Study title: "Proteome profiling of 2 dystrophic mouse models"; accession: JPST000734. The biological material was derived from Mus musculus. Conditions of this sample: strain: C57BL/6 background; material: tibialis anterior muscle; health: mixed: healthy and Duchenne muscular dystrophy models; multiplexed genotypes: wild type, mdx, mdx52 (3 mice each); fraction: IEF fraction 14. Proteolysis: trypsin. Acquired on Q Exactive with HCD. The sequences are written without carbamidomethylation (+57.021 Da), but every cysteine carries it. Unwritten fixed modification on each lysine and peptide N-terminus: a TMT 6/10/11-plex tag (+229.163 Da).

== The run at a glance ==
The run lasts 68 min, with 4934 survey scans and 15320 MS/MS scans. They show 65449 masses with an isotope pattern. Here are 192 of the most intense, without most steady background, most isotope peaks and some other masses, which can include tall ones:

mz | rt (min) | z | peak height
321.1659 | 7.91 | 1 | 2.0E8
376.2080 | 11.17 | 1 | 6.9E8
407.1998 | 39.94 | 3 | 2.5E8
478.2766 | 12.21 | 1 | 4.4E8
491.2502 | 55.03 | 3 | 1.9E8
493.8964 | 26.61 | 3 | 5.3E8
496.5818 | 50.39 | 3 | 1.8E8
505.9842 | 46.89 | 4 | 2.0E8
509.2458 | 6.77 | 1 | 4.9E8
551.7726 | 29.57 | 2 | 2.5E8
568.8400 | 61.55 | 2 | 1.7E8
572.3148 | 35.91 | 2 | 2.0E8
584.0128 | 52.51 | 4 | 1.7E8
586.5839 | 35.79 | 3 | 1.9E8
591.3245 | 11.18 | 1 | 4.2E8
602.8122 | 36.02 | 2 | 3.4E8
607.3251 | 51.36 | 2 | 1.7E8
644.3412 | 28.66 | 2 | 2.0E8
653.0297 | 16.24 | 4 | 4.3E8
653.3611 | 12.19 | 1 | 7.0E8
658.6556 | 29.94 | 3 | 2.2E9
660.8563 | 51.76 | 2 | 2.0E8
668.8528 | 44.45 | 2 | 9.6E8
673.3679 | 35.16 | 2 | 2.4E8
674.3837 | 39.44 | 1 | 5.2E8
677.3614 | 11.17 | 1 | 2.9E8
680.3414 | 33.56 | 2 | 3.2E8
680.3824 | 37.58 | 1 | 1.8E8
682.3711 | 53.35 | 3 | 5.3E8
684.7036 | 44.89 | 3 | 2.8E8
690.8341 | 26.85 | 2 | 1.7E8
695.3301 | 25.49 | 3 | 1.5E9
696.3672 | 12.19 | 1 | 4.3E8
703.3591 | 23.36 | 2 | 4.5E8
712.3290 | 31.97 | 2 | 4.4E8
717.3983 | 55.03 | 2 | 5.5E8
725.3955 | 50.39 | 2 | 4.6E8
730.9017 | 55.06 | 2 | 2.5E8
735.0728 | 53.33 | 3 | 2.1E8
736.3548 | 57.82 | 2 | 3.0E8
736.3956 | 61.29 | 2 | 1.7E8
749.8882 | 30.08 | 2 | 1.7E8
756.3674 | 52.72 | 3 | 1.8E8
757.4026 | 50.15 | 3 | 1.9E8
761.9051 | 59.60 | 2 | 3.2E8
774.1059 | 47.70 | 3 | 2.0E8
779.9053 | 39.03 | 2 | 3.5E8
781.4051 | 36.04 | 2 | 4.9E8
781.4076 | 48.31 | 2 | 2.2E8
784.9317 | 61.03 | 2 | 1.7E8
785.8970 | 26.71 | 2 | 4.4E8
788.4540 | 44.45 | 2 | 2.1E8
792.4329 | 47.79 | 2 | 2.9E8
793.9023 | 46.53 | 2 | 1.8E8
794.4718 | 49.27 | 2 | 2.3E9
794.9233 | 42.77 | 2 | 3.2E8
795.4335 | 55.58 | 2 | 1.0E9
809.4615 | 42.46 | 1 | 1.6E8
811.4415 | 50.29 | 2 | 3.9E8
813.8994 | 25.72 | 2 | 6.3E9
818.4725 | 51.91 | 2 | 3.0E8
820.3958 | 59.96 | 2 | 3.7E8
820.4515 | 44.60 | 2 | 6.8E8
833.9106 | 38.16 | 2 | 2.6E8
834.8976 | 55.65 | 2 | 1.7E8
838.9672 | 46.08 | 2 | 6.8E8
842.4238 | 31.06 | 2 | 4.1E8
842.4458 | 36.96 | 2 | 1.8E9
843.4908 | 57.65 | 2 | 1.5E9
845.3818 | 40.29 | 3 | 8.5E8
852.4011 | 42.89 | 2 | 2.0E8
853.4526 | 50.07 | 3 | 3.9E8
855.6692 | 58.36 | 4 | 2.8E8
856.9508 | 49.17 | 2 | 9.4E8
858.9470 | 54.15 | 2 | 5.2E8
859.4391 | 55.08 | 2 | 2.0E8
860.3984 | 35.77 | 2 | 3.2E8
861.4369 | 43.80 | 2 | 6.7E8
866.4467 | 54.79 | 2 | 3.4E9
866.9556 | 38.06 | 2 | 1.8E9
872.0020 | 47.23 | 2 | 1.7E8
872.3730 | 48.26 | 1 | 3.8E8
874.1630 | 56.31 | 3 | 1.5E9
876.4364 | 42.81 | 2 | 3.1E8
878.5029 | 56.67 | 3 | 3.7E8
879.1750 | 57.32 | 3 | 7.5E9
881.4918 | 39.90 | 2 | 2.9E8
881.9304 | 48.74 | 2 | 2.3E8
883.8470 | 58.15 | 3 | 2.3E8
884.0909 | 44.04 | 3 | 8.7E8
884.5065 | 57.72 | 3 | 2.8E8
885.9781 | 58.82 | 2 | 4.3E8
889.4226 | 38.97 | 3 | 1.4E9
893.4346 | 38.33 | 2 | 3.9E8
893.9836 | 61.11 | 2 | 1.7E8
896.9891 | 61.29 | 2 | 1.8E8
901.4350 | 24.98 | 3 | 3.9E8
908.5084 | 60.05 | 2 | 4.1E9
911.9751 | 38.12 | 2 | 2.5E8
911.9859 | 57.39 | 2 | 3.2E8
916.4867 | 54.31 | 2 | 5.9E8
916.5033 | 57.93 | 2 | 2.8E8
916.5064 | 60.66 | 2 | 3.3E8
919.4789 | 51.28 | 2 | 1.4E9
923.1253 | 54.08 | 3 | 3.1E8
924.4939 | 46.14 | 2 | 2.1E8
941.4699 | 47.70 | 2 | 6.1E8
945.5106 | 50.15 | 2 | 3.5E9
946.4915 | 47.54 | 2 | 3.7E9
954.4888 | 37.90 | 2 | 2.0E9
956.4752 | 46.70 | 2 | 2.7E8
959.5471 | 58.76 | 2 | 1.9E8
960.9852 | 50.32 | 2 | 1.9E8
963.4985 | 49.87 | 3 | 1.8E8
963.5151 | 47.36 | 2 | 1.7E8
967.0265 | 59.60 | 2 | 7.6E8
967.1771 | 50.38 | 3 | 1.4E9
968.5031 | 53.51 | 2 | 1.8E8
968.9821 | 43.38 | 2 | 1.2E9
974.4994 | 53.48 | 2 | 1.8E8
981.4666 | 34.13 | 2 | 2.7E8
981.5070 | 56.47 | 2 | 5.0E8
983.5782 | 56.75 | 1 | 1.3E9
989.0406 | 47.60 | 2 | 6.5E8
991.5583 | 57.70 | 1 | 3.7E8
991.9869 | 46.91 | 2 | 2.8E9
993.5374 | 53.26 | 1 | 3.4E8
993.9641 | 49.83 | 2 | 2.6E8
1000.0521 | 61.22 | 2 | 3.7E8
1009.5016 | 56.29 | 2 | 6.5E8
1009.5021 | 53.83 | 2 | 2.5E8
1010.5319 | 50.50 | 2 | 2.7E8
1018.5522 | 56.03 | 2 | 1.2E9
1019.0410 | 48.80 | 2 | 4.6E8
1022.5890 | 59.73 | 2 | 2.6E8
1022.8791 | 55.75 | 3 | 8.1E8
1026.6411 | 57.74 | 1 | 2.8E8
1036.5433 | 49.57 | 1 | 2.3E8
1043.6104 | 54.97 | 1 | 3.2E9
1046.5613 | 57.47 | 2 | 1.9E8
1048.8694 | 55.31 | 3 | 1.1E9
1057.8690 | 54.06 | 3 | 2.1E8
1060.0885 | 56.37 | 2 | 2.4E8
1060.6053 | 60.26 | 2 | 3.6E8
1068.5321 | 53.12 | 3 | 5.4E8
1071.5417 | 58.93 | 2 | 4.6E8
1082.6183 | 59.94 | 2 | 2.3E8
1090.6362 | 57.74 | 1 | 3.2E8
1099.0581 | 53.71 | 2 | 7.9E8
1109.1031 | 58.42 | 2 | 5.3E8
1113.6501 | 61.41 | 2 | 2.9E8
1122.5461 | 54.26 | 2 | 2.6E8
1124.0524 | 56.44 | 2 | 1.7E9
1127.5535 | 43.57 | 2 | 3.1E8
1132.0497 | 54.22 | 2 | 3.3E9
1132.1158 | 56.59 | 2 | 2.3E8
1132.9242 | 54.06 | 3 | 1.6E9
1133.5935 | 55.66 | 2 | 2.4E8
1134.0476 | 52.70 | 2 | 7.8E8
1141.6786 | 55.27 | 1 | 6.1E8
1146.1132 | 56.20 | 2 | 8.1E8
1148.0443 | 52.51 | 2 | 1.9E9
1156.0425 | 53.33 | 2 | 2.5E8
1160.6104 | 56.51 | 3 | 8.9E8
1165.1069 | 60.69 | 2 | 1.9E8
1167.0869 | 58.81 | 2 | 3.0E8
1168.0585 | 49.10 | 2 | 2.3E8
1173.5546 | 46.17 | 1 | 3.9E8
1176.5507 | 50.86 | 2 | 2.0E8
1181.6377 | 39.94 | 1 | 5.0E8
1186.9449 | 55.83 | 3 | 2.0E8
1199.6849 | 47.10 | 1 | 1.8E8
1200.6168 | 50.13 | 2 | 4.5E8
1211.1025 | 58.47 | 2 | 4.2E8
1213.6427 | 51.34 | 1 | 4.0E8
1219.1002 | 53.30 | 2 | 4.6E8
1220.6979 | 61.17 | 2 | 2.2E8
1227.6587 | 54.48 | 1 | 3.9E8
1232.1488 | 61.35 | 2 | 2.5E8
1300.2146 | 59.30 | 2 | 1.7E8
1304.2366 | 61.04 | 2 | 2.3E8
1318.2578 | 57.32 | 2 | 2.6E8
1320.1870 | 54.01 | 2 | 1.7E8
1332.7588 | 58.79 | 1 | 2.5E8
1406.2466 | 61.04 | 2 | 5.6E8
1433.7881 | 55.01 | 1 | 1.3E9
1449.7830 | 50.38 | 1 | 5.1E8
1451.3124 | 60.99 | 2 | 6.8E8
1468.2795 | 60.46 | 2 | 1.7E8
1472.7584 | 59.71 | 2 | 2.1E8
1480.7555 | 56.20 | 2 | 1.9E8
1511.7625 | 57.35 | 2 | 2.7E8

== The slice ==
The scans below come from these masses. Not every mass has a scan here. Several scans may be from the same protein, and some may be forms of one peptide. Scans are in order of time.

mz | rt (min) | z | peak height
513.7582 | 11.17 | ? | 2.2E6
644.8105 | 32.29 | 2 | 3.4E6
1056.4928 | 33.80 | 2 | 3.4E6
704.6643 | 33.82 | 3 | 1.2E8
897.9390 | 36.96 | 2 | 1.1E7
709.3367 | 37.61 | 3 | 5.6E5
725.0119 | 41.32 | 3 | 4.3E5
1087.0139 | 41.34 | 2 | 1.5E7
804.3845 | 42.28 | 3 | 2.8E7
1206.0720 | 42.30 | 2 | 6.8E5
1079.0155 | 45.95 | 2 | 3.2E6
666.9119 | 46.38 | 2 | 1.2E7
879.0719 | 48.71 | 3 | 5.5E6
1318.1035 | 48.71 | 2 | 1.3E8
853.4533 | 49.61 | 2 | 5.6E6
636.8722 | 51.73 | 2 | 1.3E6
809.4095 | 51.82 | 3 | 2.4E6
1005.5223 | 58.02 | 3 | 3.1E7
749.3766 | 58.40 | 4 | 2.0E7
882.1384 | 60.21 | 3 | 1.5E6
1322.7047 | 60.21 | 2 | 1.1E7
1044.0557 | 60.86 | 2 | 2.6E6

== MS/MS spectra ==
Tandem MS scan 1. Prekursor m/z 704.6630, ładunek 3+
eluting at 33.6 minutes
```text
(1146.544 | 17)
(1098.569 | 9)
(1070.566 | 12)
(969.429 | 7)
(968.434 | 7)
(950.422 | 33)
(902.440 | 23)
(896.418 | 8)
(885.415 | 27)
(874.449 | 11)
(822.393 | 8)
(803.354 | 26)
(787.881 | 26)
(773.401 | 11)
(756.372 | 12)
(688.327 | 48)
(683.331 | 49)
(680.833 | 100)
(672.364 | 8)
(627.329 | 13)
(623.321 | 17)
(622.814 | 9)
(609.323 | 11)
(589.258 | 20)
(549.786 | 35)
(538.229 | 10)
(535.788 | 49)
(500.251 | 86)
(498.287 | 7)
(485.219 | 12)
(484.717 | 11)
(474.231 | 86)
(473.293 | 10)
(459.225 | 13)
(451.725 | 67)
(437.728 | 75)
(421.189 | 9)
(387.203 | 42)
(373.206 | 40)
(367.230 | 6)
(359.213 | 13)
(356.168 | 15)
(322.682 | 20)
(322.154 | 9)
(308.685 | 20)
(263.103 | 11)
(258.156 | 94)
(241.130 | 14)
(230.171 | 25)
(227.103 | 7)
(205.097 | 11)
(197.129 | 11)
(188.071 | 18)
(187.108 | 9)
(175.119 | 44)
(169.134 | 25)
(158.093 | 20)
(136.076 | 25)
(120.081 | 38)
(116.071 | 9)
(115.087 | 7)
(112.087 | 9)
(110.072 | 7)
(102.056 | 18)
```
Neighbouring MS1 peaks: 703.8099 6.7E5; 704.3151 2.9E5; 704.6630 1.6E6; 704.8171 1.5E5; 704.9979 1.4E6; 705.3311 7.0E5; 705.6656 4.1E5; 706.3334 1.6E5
Rank 1: EREEEPVFDVDSEM[Oxidation]R (confident)
Peaks accounted for: 175.119 y1; 322.154 y2; 538.229 y4; 359.213 b1; 322.682 b3(2+); 773.401 b4; 387.203 b4(2+); 902.440 b5; 451.725 b5(2+); 500.251 b6(2+); 1098.569 b7; 549.786 b7(2+); 623.321 b8(2+); 680.833 b9(2+); 787.881 b11(2+); 969.429 b14(2+); 158.093 y1-NH3; 258.156 y2-CH4SO; 474.231 y4-CH4SO; 589.258 y5-CH4SO; 688.327 y6-CH4SO; 803.354 y7-CH4SO; 950.422 y8-CH4SO; 1146.544 y10-CH4SO; 498.287 b2-NH3; 627.329 b3-NH3; 756.372 b4-NH3; 885.415 b5-NH3; 822.393 b12-H2O(2+); 874.449 a5; 1070.566 a7; 683.331 prec-CH4SO(3+); 169.134 internal-PV-CO; 197.129 internal-PV; 227.103 internal-EP; 263.103 internal-FD; 459.225 internal-PVFD; 102.056 immonium E; 112.087 immonium R-NH3; 120.081 immonium F; 230.171 intact tag

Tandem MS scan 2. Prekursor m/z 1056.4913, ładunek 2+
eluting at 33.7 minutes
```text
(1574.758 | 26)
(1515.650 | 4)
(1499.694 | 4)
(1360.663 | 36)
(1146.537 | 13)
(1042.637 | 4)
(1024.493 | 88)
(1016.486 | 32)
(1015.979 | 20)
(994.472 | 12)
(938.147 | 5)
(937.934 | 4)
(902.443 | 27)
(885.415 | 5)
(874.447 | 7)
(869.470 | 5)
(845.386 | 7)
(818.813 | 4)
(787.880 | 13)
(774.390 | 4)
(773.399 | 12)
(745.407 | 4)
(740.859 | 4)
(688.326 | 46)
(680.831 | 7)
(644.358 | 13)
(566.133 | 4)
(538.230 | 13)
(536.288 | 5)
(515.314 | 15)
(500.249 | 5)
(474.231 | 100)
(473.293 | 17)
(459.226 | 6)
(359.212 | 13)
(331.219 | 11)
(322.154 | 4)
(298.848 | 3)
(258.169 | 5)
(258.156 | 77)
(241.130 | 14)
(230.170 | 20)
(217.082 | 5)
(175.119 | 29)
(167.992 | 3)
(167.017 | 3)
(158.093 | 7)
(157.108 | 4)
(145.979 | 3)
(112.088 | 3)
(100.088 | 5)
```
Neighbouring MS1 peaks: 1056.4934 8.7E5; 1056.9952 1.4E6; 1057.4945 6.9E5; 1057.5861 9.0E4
Same neutral mass as scan 1, at another charge and at about the same time. Recurring here: that scan's b1, b4, b5, b9(2+), b11(2+), y1, y2 and y4.
Rank 1: EREEEPVFDVDSEM[Oxidation]R (confident)
Peaks accounted for: 175.119 y1; 322.154 y2; 538.230 y4; 359.212 b1; 515.314 b2; 644.358 b3; 773.399 b4; 902.443 b5; 1360.663 b9; 680.831 b9(2+); 1574.758 b11; 787.880 b11(2+); 157.108 y1-H2O; 158.093 y1-NH3; 258.156 y2-CH4SO; 474.231 y4-CH4SO; 688.326 y6-CH4SO; 1146.537 y10-CH4SO; 885.415 b5-NH3; 331.219 a1; 745.407 a4; 874.447 a5; 1024.493 prec-CH4SO(2+); 459.226 internal-PVFD; 112.088 immonium R-NH3; 230.170 intact tag

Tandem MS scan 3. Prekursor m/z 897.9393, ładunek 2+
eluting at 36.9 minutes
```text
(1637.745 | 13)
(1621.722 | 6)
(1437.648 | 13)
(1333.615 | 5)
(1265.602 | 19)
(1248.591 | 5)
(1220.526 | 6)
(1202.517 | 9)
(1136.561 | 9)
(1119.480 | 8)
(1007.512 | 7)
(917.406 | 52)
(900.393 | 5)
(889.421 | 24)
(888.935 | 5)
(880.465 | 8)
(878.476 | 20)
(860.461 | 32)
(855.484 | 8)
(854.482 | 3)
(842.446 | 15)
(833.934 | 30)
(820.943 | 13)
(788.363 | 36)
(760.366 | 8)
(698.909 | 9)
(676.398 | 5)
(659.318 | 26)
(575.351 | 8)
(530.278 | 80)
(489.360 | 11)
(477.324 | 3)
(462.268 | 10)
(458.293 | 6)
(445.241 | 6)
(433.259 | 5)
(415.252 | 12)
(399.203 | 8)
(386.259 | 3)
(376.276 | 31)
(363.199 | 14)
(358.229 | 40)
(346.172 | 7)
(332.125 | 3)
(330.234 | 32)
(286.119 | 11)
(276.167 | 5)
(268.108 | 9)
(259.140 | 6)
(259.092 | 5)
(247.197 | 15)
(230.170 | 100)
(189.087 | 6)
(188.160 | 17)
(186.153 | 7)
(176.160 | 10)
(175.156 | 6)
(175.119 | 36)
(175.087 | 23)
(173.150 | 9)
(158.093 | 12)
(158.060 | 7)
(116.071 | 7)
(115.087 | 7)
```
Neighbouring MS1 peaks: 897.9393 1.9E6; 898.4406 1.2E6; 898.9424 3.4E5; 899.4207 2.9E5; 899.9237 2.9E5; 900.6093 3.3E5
Rank 1: QGDEEEW[Oxidation]TIVSTR (fairly confident)
Peaks accounted for: 175.119 y1; 276.167 y2; 363.199 y3; 462.268 y4; 575.351 y5; 676.398 y6; 878.476 y7; 1007.512 y8; 1136.561 y9; 1265.602 y10; 1437.648 y12; 358.229 b1; 415.252 b2; 530.278 b3; 659.318 b4; 788.363 b5; 917.406 b6; 1119.480 b7; 1220.526 b8; 1333.615 b9; 158.093 y1-NH3; 259.140 y2-NH3; 346.172 y3-NH3; 445.241 y4-NH3; 860.461 y7-H2O; 1202.517 b8-H2O; 330.234 a1; 760.366 a5; 888.935 prec-H2O(2+); 889.421 prec-NH3(2+); 189.087 internal-ST; 259.092 internal-EE; 332.125 internal-EW[Oxidation]; 230.170 intact tag

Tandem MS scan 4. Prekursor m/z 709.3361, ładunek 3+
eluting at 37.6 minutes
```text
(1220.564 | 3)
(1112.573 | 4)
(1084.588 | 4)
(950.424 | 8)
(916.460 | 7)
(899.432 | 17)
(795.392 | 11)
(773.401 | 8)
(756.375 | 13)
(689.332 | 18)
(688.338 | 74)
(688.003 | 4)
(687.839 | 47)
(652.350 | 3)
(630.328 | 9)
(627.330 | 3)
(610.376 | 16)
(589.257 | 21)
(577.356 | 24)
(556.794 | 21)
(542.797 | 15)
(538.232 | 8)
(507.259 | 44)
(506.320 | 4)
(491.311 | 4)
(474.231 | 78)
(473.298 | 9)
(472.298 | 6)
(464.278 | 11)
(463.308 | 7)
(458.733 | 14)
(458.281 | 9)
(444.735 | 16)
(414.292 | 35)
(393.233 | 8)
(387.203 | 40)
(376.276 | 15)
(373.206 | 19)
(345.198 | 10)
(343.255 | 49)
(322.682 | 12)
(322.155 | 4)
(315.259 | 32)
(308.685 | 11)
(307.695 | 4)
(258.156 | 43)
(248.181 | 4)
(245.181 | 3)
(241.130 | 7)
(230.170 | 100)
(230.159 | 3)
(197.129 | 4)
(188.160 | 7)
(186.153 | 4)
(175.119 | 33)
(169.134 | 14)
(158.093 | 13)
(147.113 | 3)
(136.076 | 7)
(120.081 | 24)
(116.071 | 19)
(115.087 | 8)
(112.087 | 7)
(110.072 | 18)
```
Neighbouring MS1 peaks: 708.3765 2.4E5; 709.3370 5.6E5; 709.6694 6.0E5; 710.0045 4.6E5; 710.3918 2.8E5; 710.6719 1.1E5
Relative to scan 2, this peptide measures about 14.02 Da heavier. Shared peaks include that scan's b4, y1, y2 and y4. Shifted by that mass, divided by the ion's charge: scan 2's b5 to 916.460, b9(2+) to 687.839.
Rank 1: EREEE[Methyl]PVFDVDSEM[Oxidation]R (fairly confident)
Peaks accounted for: 175.119 y1; 322.155 y2; 538.232 y4; 322.682 b3(2+); 773.401 b4; 387.203 b4(2+); 916.460 b5; 458.733 b5(2+); 507.259 b6(2+); 1112.573 b7; 556.794 b7(2+); 630.328 b8(2+); 687.839 b9(2+); 158.093 y1-NH3; 258.156 y2-CH4SO; 474.231 y4-CH4SO; 589.257 y5-CH4SO; 950.424 y8-CH4SO; 627.330 b3-NH3; 756.375 b4-NH3; 899.432 b5-NH3; 1084.588 a7; 688.003 prec-CH4SO(3+); 112.087 immonium R-NH3; 120.081 immonium F; 230.170 intact tag; 688.338 b9(2+) 13C

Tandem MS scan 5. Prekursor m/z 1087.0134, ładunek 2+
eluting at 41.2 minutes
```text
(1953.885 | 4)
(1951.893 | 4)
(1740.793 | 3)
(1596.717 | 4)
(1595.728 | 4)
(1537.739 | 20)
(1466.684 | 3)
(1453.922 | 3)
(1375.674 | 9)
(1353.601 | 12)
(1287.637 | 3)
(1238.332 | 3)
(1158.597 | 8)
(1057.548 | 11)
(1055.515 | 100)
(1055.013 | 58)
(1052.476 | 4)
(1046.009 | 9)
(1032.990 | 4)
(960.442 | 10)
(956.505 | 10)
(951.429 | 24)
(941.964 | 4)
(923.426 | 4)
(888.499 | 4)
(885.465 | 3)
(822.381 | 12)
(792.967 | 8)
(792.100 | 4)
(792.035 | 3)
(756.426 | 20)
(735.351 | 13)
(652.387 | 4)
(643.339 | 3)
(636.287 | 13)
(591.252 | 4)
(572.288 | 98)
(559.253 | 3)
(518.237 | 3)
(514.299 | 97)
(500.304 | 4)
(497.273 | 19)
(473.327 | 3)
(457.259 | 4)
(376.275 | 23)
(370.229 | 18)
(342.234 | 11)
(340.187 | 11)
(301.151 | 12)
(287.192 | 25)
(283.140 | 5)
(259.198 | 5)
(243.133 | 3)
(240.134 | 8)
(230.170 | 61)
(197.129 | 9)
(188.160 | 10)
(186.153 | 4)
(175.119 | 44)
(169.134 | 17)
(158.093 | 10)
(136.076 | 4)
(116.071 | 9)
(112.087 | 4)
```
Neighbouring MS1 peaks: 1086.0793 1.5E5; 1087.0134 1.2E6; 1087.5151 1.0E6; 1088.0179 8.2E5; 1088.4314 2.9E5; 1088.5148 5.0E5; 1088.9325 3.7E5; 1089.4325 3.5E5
Rank 1: GM[Oxidation]SDYSETTAEIEPVE[Methyl]R (fairly confident)
Peaks accounted for: 175.119 y1; 514.299 y4; 643.339 y5; 756.426 y6; 885.465 y7; 956.505 y8; 1057.548 y9; 1158.597 y10; 1287.637 y11; 1537.739 y13; 287.192 b1; 636.287 b4; 158.093 y1-NH3; 301.151 y2-NH3; 497.273 y4-NH3; 370.229 b2-CH4SO; 457.259 b3-CH4SO; 572.288 b4-CH4SO; 735.351 b5-CH4SO; 822.381 b6-CH4SO; 951.429 b7-CH4SO; 1052.476 b8-CH4SO; 1353.601 b11-CH4SO; 1466.684 b12-CH4SO; 1595.728 b13-CH4SO; 259.198 a1; 1055.013 prec-CH4SO(2+); 340.187 internal-IEP; 112.087 immonium R-NH3; 136.076 immonium Y; 230.170 intact tag; 1055.515 prec-CH4SO(2+) 13C

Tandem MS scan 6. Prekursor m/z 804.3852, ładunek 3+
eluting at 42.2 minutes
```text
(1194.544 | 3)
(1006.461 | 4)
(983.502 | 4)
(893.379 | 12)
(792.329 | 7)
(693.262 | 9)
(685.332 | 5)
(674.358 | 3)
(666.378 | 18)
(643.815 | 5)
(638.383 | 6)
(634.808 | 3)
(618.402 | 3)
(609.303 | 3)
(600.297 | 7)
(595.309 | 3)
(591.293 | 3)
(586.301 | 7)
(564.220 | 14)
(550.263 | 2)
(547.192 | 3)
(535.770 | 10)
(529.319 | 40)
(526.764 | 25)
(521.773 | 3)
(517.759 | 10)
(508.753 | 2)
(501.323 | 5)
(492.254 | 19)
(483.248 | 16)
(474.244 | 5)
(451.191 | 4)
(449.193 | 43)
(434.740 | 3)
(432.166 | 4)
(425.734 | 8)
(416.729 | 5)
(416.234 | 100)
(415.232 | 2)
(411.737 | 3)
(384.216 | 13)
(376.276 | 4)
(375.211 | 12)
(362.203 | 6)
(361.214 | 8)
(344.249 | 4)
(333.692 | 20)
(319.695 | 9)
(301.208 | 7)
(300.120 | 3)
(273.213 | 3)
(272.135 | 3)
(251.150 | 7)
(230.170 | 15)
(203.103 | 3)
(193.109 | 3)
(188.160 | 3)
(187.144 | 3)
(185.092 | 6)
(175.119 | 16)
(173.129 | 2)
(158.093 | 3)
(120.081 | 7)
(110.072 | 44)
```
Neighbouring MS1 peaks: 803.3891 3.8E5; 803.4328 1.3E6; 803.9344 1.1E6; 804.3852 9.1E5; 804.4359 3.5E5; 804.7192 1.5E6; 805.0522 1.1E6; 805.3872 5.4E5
Rank 1: ADIHTTDSFSTLTVEN[Deamidated]CNR (confident)
Peaks accounted for: 175.119 y1; 449.193 y3; 564.220 y4; 693.262 y5; 792.329 y6; 893.379 y7; 1006.461 y8; 1194.544 y10; 301.208 b1; 416.234 b2; 529.319 b3; 666.378 b4; 333.692 b4(2+); 384.216 b5(2+); 434.740 b6(2+); 983.502 b7; 492.254 b7(2+); 535.770 b8(2+); 609.303 b9(2+); 158.093 y1-NH3; 272.135 y2-NH3; 432.166 y3-NH3; 547.192 y4-NH3; 375.211 b5-H2O(2+); 425.734 b6-H2O(2+); 483.248 b7-H2O(2+); 526.764 b8-H2O(2+); 600.297 b9-H2O(2+); 643.815 b10-H2O(2+); 273.213 a1; 501.323 a3; 638.383 a4; 185.092 internal-TT-H2O; 203.103 internal-TT; 251.150 internal-IH; 110.072 immonium H; 120.081 immonium F; 230.170 intact tag

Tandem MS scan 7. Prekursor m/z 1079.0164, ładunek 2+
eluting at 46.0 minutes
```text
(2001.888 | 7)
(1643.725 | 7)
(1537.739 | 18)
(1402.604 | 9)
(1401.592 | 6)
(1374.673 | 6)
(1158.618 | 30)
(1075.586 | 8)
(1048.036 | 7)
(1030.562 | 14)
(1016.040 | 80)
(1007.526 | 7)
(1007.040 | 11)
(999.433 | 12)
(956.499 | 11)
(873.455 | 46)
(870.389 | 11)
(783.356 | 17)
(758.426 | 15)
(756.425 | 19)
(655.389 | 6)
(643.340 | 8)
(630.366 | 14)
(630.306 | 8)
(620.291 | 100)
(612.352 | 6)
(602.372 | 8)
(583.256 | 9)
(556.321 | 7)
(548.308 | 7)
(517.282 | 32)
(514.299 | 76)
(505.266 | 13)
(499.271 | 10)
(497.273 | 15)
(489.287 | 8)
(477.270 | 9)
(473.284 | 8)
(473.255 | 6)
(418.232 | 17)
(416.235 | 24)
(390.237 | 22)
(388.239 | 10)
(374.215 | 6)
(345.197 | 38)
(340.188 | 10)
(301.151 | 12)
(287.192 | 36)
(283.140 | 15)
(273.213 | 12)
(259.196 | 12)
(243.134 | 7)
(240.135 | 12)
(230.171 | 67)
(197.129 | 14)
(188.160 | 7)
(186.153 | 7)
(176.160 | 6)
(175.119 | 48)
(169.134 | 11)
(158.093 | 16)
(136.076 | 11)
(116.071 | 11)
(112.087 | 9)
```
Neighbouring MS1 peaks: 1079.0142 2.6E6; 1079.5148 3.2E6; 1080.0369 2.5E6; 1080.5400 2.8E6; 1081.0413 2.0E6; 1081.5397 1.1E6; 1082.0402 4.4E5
Compared with scan 5, this peptide measures about 15.99 Da lighter. Shared peaks include scan 5's b1, y1, y4, y5, y6, y8 and y13. Shifted by that mass: scan 5's b4 to 620.291.
Rank 1: GMSDYSETTAEIEPVE[Methyl]R (fairly confident)
Peaks accounted for: 175.119 y1; 514.299 y4; 643.340 y5; 756.425 y6; 956.499 y8; 1374.673 y12; 1537.739 y13; 287.192 b1; 418.232 b2; 505.266 b3; 620.291 b4; 783.356 b5; 870.389 b6; 999.433 b7; 1401.592 b11; 1643.725 b13; 158.093 y1-NH3; 301.151 y2-NH3; 497.273 y4-NH3; 259.196 a1; 390.237 a2; 477.270 a3; 169.134 internal-PV-CO; 197.129 internal-PV; 243.134 internal-EI; 340.188 internal-IEP; 112.087 immonium R-NH3; 136.076 immonium Y; 230.171 intact tag; 1402.604 b11 13C

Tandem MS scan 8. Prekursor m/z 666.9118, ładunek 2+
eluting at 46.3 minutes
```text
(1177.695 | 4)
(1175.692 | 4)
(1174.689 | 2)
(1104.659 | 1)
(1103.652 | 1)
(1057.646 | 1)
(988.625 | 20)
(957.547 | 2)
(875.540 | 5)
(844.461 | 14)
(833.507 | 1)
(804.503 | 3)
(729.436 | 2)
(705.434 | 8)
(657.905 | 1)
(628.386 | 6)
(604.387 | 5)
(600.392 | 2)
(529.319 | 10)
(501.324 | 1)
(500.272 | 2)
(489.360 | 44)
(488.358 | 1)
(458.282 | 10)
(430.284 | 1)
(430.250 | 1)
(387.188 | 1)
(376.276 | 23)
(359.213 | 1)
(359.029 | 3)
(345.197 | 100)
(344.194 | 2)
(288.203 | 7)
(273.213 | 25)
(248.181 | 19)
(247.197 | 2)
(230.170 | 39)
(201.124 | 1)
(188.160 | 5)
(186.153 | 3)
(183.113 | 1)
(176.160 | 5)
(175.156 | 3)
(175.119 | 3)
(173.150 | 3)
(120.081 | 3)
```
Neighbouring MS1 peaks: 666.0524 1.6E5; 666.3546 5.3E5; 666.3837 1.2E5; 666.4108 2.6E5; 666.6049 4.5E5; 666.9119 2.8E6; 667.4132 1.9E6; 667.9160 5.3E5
Rank 1: DLGLSELK (confident)
Peaks accounted for: 376.276 y1; 489.360 y2; 705.434 y4; 875.540 y6; 988.625 y7; 345.197 b1; 458.282 b2; 628.386 b4; 844.461 b6; 957.547 b7; 600.392 y3-H2O; 430.284 a2; 657.905 prec-H2O(2+); 183.113 internal-LS-H2O; 201.124 internal-LS; 387.188 internal-GLSE; 230.170 intact tag

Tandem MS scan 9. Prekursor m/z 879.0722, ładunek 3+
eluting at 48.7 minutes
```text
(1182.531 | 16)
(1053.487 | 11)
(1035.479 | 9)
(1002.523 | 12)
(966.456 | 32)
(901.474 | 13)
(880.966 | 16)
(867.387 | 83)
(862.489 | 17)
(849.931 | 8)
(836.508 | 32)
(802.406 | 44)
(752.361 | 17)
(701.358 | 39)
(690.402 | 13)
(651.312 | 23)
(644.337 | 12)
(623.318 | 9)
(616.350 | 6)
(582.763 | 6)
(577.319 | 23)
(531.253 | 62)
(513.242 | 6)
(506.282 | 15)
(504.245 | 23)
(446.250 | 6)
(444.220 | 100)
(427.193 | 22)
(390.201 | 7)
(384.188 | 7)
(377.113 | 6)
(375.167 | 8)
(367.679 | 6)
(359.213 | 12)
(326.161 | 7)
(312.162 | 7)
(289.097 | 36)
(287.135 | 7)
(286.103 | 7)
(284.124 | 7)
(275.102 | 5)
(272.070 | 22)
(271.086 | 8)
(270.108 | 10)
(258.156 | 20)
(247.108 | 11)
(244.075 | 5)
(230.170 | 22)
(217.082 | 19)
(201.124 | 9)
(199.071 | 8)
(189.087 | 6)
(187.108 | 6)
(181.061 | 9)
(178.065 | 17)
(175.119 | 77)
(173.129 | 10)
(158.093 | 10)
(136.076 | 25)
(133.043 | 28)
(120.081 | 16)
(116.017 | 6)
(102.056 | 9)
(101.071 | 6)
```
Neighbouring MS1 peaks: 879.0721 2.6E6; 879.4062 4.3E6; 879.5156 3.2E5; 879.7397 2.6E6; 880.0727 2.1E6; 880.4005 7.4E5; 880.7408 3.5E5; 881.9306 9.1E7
Rank 1: CNFTDVSECQYTVTGLSPGDR (confident)
Peaks accounted for: 175.119 y1; 444.220 y4; 531.253 y5; 644.337 y6; 701.358 y7; 802.406 y8; 901.474 y9; 1002.523 y10; 390.201 b1; 504.245 b2; 651.312 b3; 752.361 b4; 867.387 b5; 966.456 b6; 1053.487 b7; 1182.531 b8; 158.093 y1-NH3; 427.193 y4-NH3; 513.242 y5-H2O; 1035.479 b7-H2O; 623.318 a3; 173.129 internal-TV-CO; 187.108 internal-VS; 189.087 internal-TD-CO; 199.071 internal-TD-H2O; 201.124 internal-TV; 217.082 internal-TD; 270.108 internal-PGD; 289.097 internal-CQ; 377.113 internal-SEC; 101.071 immonium Q; 102.056 immonium E; 120.081 immonium F; 133.043 immonium C(cam); 136.076 immonium Y; 230.170 intact tag

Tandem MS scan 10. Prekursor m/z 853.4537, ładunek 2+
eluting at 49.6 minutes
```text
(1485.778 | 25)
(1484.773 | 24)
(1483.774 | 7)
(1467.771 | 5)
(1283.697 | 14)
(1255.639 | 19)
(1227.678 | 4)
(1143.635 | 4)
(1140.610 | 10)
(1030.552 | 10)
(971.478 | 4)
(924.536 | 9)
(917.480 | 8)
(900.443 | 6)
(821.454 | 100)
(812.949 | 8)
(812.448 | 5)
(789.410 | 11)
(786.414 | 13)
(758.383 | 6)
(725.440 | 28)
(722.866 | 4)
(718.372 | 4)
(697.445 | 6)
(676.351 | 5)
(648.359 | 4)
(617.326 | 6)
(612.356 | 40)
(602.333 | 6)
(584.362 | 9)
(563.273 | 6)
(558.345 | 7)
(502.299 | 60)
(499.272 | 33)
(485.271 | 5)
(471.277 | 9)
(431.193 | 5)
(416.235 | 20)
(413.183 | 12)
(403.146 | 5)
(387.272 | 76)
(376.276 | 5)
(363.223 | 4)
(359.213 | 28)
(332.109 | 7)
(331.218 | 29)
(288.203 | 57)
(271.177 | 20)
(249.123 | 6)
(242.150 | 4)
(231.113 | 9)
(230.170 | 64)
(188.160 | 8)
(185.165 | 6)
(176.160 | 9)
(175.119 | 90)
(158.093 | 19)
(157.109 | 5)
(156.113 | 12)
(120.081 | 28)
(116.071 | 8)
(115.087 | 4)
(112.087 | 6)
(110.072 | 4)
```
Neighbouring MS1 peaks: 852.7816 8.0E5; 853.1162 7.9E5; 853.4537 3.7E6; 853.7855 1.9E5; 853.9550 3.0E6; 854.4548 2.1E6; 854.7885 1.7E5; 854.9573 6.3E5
Rank 1: EGM[Oxidation]LLQATDDVLR (confident)
Peaks accounted for: 175.119 y1; 288.203 y2; 387.272 y3; 502.299 y4; 617.326 y5; 718.372 y6; 789.410 y7; 1030.552 y9; 1143.635 y10; 359.213 b1; 416.235 b2; 563.273 b3; 676.351 b4; 157.109 y1-H2O; 158.093 y1-NH3; 271.177 y2-NH3; 485.271 y4-NH3; 900.443 y8-NH3; 1283.697 y12-CH4SO; 499.272 b3-CH4SO; 612.356 b4-CH4SO; 725.440 b5-CH4SO; 924.536 b7-CH4SO; 1140.610 b9-CH4SO; 1255.639 b10-CH4SO; 331.218 a1; 648.359 a4; 821.454 prec-CH4SO(2+); 242.150 internal-LQ; 332.109 internal-TDD; 403.146 internal-ATDD; 112.087 immonium R-NH3; 230.170 intact tag

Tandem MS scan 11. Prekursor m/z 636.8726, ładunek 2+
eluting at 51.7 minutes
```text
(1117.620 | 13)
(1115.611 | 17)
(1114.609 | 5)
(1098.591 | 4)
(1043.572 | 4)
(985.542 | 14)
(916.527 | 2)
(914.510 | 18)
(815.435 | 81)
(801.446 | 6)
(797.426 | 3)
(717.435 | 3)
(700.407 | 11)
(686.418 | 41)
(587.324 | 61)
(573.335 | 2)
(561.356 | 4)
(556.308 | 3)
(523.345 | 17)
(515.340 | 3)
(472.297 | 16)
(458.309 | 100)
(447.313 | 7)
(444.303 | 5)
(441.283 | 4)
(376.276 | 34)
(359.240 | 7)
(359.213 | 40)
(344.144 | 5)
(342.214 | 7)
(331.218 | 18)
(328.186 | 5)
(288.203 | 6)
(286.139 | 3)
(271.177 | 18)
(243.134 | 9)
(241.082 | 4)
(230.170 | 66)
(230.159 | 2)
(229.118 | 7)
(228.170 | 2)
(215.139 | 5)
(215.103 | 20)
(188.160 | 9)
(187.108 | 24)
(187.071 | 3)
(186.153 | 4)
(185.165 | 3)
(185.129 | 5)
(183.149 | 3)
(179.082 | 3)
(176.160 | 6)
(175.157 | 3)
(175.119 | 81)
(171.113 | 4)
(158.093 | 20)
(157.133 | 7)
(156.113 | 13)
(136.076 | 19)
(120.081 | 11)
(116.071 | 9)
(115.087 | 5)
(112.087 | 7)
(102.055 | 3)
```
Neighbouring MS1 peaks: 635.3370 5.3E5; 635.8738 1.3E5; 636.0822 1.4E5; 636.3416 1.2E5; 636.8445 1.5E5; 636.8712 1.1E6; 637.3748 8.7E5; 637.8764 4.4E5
Rank 1: EIDLDVALR (confident)
Peaks accounted for: 175.119 y1; 288.203 y2; 359.240 y3; 458.309 y4; 573.335 y5; 686.418 y6; 801.446 y7; 359.213 b1; 472.297 b2; 587.324 b3; 700.407 b4; 815.435 b5; 914.510 b6; 985.542 b7; 158.093 y1-NH3; 271.177 y2-NH3; 342.214 y3-NH3; 441.283 y4-NH3; 556.308 y5-NH3; 797.426 b5-H2O; 331.218 a1; 444.303 a2; 157.133 internal-AL-CO; 171.113 internal-VA; 185.129 internal-AL; 187.108 internal-DV-CO; 215.103 internal-DV; 229.118 internal-ID; 286.139 internal-DVA; 328.186 internal-LDV; 344.144 internal-DLD; 102.055 immonium E; 112.087 immonium R-NH3; 230.170 intact tag

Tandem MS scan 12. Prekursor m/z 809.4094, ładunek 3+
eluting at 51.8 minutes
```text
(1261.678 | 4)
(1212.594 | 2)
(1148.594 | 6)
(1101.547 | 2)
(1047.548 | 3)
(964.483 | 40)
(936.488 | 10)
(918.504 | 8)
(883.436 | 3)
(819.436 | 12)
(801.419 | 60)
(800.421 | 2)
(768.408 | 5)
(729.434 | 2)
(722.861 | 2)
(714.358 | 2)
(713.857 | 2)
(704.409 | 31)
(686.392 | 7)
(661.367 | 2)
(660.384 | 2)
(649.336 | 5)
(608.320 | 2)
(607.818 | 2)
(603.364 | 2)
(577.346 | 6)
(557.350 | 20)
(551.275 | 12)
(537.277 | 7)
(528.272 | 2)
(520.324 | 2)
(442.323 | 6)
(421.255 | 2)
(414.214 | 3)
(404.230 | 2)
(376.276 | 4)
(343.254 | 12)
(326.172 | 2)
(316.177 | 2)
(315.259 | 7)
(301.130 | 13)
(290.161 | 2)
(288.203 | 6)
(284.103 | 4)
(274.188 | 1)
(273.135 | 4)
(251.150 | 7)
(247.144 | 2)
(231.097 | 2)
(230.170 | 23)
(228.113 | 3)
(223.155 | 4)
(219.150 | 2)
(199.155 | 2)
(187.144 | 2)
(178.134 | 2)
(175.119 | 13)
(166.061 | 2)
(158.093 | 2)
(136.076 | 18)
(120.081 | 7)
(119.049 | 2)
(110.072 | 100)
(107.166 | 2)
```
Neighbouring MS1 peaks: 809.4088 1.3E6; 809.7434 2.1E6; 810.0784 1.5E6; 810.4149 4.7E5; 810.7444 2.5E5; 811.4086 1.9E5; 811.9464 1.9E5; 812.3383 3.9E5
Rank 1: IVDEDYHLTEVDTM[Oxidation]VFVR (confident)
Peaks accounted for: 175.119 y1; 274.188 y2; 421.255 y3; 520.324 y4; 768.408 y6; 883.436 y7; 1212.594 y10; 343.254 b1; 442.323 b2; 557.350 b3; 686.392 b4; 801.419 b5; 964.483 b6; 1101.547 b7; 551.275 b7(2+); 607.818 b8(2+); 722.861 b10(2+); 158.093 y1-NH3; 404.230 y3-NH3; 603.364 y5-CH4SO; 704.409 y6-CH4SO; 819.436 y7-CH4SO; 918.504 y8-CH4SO; 1047.548 y9-CH4SO; 1148.594 y10-CH4SO; 1261.678 y11-CH4SO; 649.336 b9-H2O(2+); 713.857 b10-H2O(2+); 315.259 a1; 936.488 a6; 219.150 internal-VF-CO; 223.155 internal-HL-CO; 231.097 internal-TE; 247.144 internal-VF; 251.150 internal-HL; 273.135 internal-YH-CO; 301.130 internal-YH; 414.214 internal-YHL; 110.072 immonium H; 120.081 immonium F; 136.076 immonium Y; 230.170 intact tag; 608.320 b8(2+) 13C; 714.358 b10-H2O(2+) 13C

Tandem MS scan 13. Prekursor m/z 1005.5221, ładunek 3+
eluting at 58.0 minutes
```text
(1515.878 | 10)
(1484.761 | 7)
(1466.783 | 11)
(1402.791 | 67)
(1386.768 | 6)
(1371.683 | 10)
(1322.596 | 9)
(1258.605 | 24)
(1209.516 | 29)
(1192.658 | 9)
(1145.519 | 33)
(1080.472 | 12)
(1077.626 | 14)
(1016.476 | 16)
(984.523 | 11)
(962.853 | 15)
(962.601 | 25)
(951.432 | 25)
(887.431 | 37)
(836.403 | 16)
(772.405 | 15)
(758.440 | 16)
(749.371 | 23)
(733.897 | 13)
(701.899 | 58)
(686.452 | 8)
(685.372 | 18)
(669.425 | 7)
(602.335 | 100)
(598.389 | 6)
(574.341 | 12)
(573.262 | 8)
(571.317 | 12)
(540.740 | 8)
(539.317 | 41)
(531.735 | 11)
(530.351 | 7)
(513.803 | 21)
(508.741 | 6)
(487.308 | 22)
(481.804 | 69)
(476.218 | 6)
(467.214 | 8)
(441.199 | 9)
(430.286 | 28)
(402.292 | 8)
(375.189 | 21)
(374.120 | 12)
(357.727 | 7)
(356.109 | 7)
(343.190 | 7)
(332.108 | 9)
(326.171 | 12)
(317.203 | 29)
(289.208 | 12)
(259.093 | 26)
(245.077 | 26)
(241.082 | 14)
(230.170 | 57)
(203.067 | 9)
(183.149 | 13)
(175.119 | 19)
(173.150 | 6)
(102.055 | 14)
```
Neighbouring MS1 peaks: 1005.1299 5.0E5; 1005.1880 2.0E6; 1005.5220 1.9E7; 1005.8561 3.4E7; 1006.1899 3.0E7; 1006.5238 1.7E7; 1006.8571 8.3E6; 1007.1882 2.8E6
Rank 1: SLGDM[Oxidation]SDEELLLPIDDYLAM[Oxidation]KR (confident)
Peaks accounted for: 175.119 y1; 513.803 y6(2+); 571.317 y7(2+); 685.372 y9(2+); 1466.783 y10; 733.897 y10(2+); 317.203 b1; 430.286 b2; 487.308 b3; 602.335 b4; 749.371 b5; 836.403 b6; 951.432 b7; 1080.472 b8; 1209.516 b9; 1322.596 b10; 686.452 y4-CH4SO; 962.601 y6-CH4SO; 481.804 y6-CH4SO(2+); 1077.626 y7-CH4SO; 539.317 y7-CH4SO(2+); 1192.658 y8-CH4SO; 1402.791 y10-CH4SO; 701.899 y10-CH4SO(2+); 1515.878 y11-CH4SO; 772.405 b6-CH4SO; 887.431 b7-CH4SO; 1016.476 b8-CH4SO; 1145.519 b9-CH4SO; 1258.605 b10-CH4SO; 1371.683 b11-CH4SO; 1484.761 b12-CH4SO; 289.208 a1; 402.292 a2; 574.341 a4; 326.171 internal-PID; 332.108 internal-SDE; 356.109 internal-DEE-H2O; 374.120 internal-DEE; 441.199 internal-PIDD; 102.055 immonium E; 230.170 intact tag

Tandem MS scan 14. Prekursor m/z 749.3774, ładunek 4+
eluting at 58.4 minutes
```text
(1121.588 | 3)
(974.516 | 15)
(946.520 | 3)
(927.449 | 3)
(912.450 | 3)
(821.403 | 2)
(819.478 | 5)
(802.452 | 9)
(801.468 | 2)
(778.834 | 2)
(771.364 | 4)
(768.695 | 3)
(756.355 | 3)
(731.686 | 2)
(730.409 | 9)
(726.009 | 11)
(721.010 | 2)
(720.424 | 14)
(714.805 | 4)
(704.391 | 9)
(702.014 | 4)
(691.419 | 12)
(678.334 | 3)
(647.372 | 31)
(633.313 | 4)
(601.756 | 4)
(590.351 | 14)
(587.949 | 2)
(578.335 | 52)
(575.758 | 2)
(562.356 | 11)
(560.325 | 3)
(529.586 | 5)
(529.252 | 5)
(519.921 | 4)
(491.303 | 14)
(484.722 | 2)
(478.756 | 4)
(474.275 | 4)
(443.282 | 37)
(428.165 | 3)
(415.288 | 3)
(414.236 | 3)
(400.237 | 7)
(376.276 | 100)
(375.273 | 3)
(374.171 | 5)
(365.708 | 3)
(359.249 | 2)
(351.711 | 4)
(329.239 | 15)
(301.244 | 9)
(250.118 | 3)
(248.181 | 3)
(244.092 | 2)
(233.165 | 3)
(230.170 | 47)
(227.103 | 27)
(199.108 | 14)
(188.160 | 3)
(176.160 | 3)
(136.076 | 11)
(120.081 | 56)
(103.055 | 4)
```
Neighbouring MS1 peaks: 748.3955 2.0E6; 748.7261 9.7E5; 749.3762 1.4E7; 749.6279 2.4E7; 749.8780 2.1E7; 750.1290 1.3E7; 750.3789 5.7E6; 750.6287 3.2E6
Rank 1: VNFGTPEFLSPEVVNYDQISDK and a calcium ion in place of two protons (+37.947 Da), position not fixed by the fragments (fairly confident)
Peaks accounted for: 376.276 y1; 491.303 y2; 578.335 y3; 691.419 y4; 819.478 y5; 329.239 b1; 443.282 b2; 590.351 b3; 647.372 b4; 974.516 b7; 1121.588 b8; 359.249 y1-NH3; 474.275 y2-NH3; 560.325 y3-H2O; 801.468 y5-H2O; 802.452 y5-NH3; 730.409 b5-H2O; 301.244 a1; 415.288 a2; 562.356 a3; 946.520 a7; 199.108 internal-TP; 227.103 internal-PE; 374.171 internal-PEF; 120.081 immonium F; 136.076 immonium Y; 230.170 intact tag

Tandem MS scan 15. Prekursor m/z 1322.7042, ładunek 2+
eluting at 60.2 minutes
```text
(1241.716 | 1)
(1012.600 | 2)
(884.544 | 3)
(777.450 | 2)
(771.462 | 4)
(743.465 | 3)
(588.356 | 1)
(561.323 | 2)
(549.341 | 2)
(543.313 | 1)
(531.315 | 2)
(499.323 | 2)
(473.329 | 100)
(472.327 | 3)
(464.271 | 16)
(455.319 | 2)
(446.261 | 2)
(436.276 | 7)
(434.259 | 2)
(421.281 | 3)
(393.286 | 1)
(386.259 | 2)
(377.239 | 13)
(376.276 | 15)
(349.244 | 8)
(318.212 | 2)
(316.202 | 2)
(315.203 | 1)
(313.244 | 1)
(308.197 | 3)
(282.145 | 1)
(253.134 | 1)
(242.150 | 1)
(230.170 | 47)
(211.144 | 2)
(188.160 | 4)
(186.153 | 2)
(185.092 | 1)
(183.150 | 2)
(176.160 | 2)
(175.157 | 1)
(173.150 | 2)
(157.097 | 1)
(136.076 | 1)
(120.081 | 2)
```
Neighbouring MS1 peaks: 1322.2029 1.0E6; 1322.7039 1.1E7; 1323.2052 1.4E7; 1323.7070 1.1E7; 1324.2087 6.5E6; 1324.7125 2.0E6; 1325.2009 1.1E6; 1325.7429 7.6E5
Rank 1: FSPPILQLDEVDFYYDPK (confident)
Peaks accounted for: 376.276 y1; 473.329 y2; 588.356 y3; 377.239 b1; 464.271 b2; 561.323 b3; 771.462 b5; 884.544 b6; 1012.600 b7; 455.319 y2-H2O; 446.261 b2-H2O; 543.313 b3-H2O; 349.244 a1; 436.276 a2; 743.465 a5; 157.097 internal-SP-CO; 183.150 internal-PI-CO; 185.092 internal-SP; 211.144 internal-PI; 242.150 internal-LQ; 282.145 internal-SPP; 308.197 internal-PPI; 421.281 internal-PPIL; 549.341 internal-PPILQ; 120.081 immonium F; 136.076 immonium Y; 230.170 intact tag

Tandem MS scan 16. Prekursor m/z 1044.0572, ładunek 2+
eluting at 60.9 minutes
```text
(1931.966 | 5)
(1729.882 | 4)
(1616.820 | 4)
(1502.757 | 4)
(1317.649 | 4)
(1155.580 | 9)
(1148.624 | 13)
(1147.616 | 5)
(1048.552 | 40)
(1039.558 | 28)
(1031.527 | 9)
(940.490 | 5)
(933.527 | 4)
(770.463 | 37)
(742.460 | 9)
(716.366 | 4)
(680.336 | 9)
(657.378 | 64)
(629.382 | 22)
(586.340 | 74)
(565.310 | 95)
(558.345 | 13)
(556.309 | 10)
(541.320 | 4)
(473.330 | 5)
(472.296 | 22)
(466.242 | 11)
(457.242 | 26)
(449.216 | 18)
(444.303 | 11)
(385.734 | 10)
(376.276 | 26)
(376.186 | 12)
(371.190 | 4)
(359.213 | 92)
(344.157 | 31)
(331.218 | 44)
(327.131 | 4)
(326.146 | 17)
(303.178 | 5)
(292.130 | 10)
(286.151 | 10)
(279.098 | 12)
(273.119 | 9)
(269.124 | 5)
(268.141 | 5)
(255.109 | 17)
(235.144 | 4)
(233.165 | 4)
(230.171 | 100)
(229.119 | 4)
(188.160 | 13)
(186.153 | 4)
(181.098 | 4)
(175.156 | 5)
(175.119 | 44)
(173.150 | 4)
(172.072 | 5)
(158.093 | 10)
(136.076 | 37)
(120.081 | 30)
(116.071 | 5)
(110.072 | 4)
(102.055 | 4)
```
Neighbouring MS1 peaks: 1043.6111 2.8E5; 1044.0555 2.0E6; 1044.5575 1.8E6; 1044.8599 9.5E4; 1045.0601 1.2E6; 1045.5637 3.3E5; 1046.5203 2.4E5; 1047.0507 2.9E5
Rank 1: ELNALYDVFLDVYQR (confident)
Peaks accounted for: 175.119 y1; 303.178 y2; 466.242 y3; 565.310 y4; 680.336 y5; 940.490 y7; 1039.558 y8; 1317.649 y10; 359.213 b1; 472.296 b2; 586.340 b3; 657.378 b4; 770.463 b5; 933.527 b6; 1048.552 b7; 1147.616 b8; 158.093 y1-NH3; 286.151 y2-NH3; 449.216 y3-NH3; 1031.527 b7-NH3; 331.218 a1; 444.303 a2; 558.345 a3; 629.382 a4; 229.119 internal-LD; 279.098 internal-YD; 292.130 internal-YQ; 376.186 internal-FLD; 102.055 immonium E; 120.081 immonium F; 136.076 immonium Y; 230.171 intact tag

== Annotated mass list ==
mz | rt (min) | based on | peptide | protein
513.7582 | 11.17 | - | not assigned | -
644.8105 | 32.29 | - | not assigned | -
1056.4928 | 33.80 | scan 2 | EREEEPVFDVDSEM[Oxidation]R | Ttn
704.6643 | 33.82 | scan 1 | EREEEPVFDVDSEM[Oxidation]R | Ttn
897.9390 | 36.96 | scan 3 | QGDEEEW[Oxidation]TIVSTR | Ttn
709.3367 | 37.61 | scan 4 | EREEE[Methyl]PVFDVDSEM[Oxidation]R | Ttn
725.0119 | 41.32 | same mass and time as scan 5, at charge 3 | GM[Oxidation]SDYSETTAEIEPVE[Methyl]R | Ttn
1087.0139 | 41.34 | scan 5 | GM[Oxidation]SDYSETTAEIEPVE[Methyl]R | Ttn
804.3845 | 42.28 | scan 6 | ADIHTTDSFSTLTVEN[Deamidated]CNR | Ttn
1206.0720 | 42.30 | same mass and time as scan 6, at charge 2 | ADIHTTDSFSTLTVEN[Deamidated]CNR | Ttn
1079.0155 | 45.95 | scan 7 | GMSDYSETTAEIEPVE[Methyl]R | Ttn
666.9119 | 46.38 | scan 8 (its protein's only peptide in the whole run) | DLGLSELK | Yme1l1 (rests on one peptide)
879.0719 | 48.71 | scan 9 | CNFTDVSECQYTVTGLSPGDR | Ttn
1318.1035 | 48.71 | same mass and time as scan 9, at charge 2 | CNFTDVSECQYTVTGLSPGDR | Ttn
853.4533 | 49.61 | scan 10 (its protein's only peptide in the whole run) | EGM[Oxidation]LLQATDDVLR | Ptx3 (rests on one peptide)
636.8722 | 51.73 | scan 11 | EIDLDVALR | Ttn
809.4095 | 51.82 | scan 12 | IVDEDYHLTEVDTM[Oxidation]VFVR | Mylk2
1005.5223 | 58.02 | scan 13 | SLGDM[Oxidation]SDEELLLPIDDYLAM[Oxidation]KR | Ttn
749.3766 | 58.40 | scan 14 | VNFGTPEFLSPEVVNYDQISDK, carrying a calcium ion in place of two protons (+37.947 Da) at an undetermined site | Mylk2
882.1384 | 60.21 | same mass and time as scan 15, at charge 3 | FSPPILQLDEVDFYYDPK | Abcf3
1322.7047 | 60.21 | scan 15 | FSPPILQLDEVDFYYDPK | Abcf3
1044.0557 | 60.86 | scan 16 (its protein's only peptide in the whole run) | ELNALYDVFLDVYQR | Dnase1l1 (rests on one peptide)

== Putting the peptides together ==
- Scans 1, 2, 3, 4, 5, 6, 7, 9, 11 and 13: 7 peptides of Titin (Ttn, A2ASS6). These scans cover residues 27968-27982, 28996-29008, 29059-29067, 29692-29712, 30191-30209, 31213-31229 and 33875-33896 of its 35213 residues.
- Scans 12 and 14: 2 peptides of Myosin light chain kinase 2, skeletal/cardiac muscle (Mylk2, Q8VCR8). These scans cover residues 388-405 and 458-479 of its 613 residues.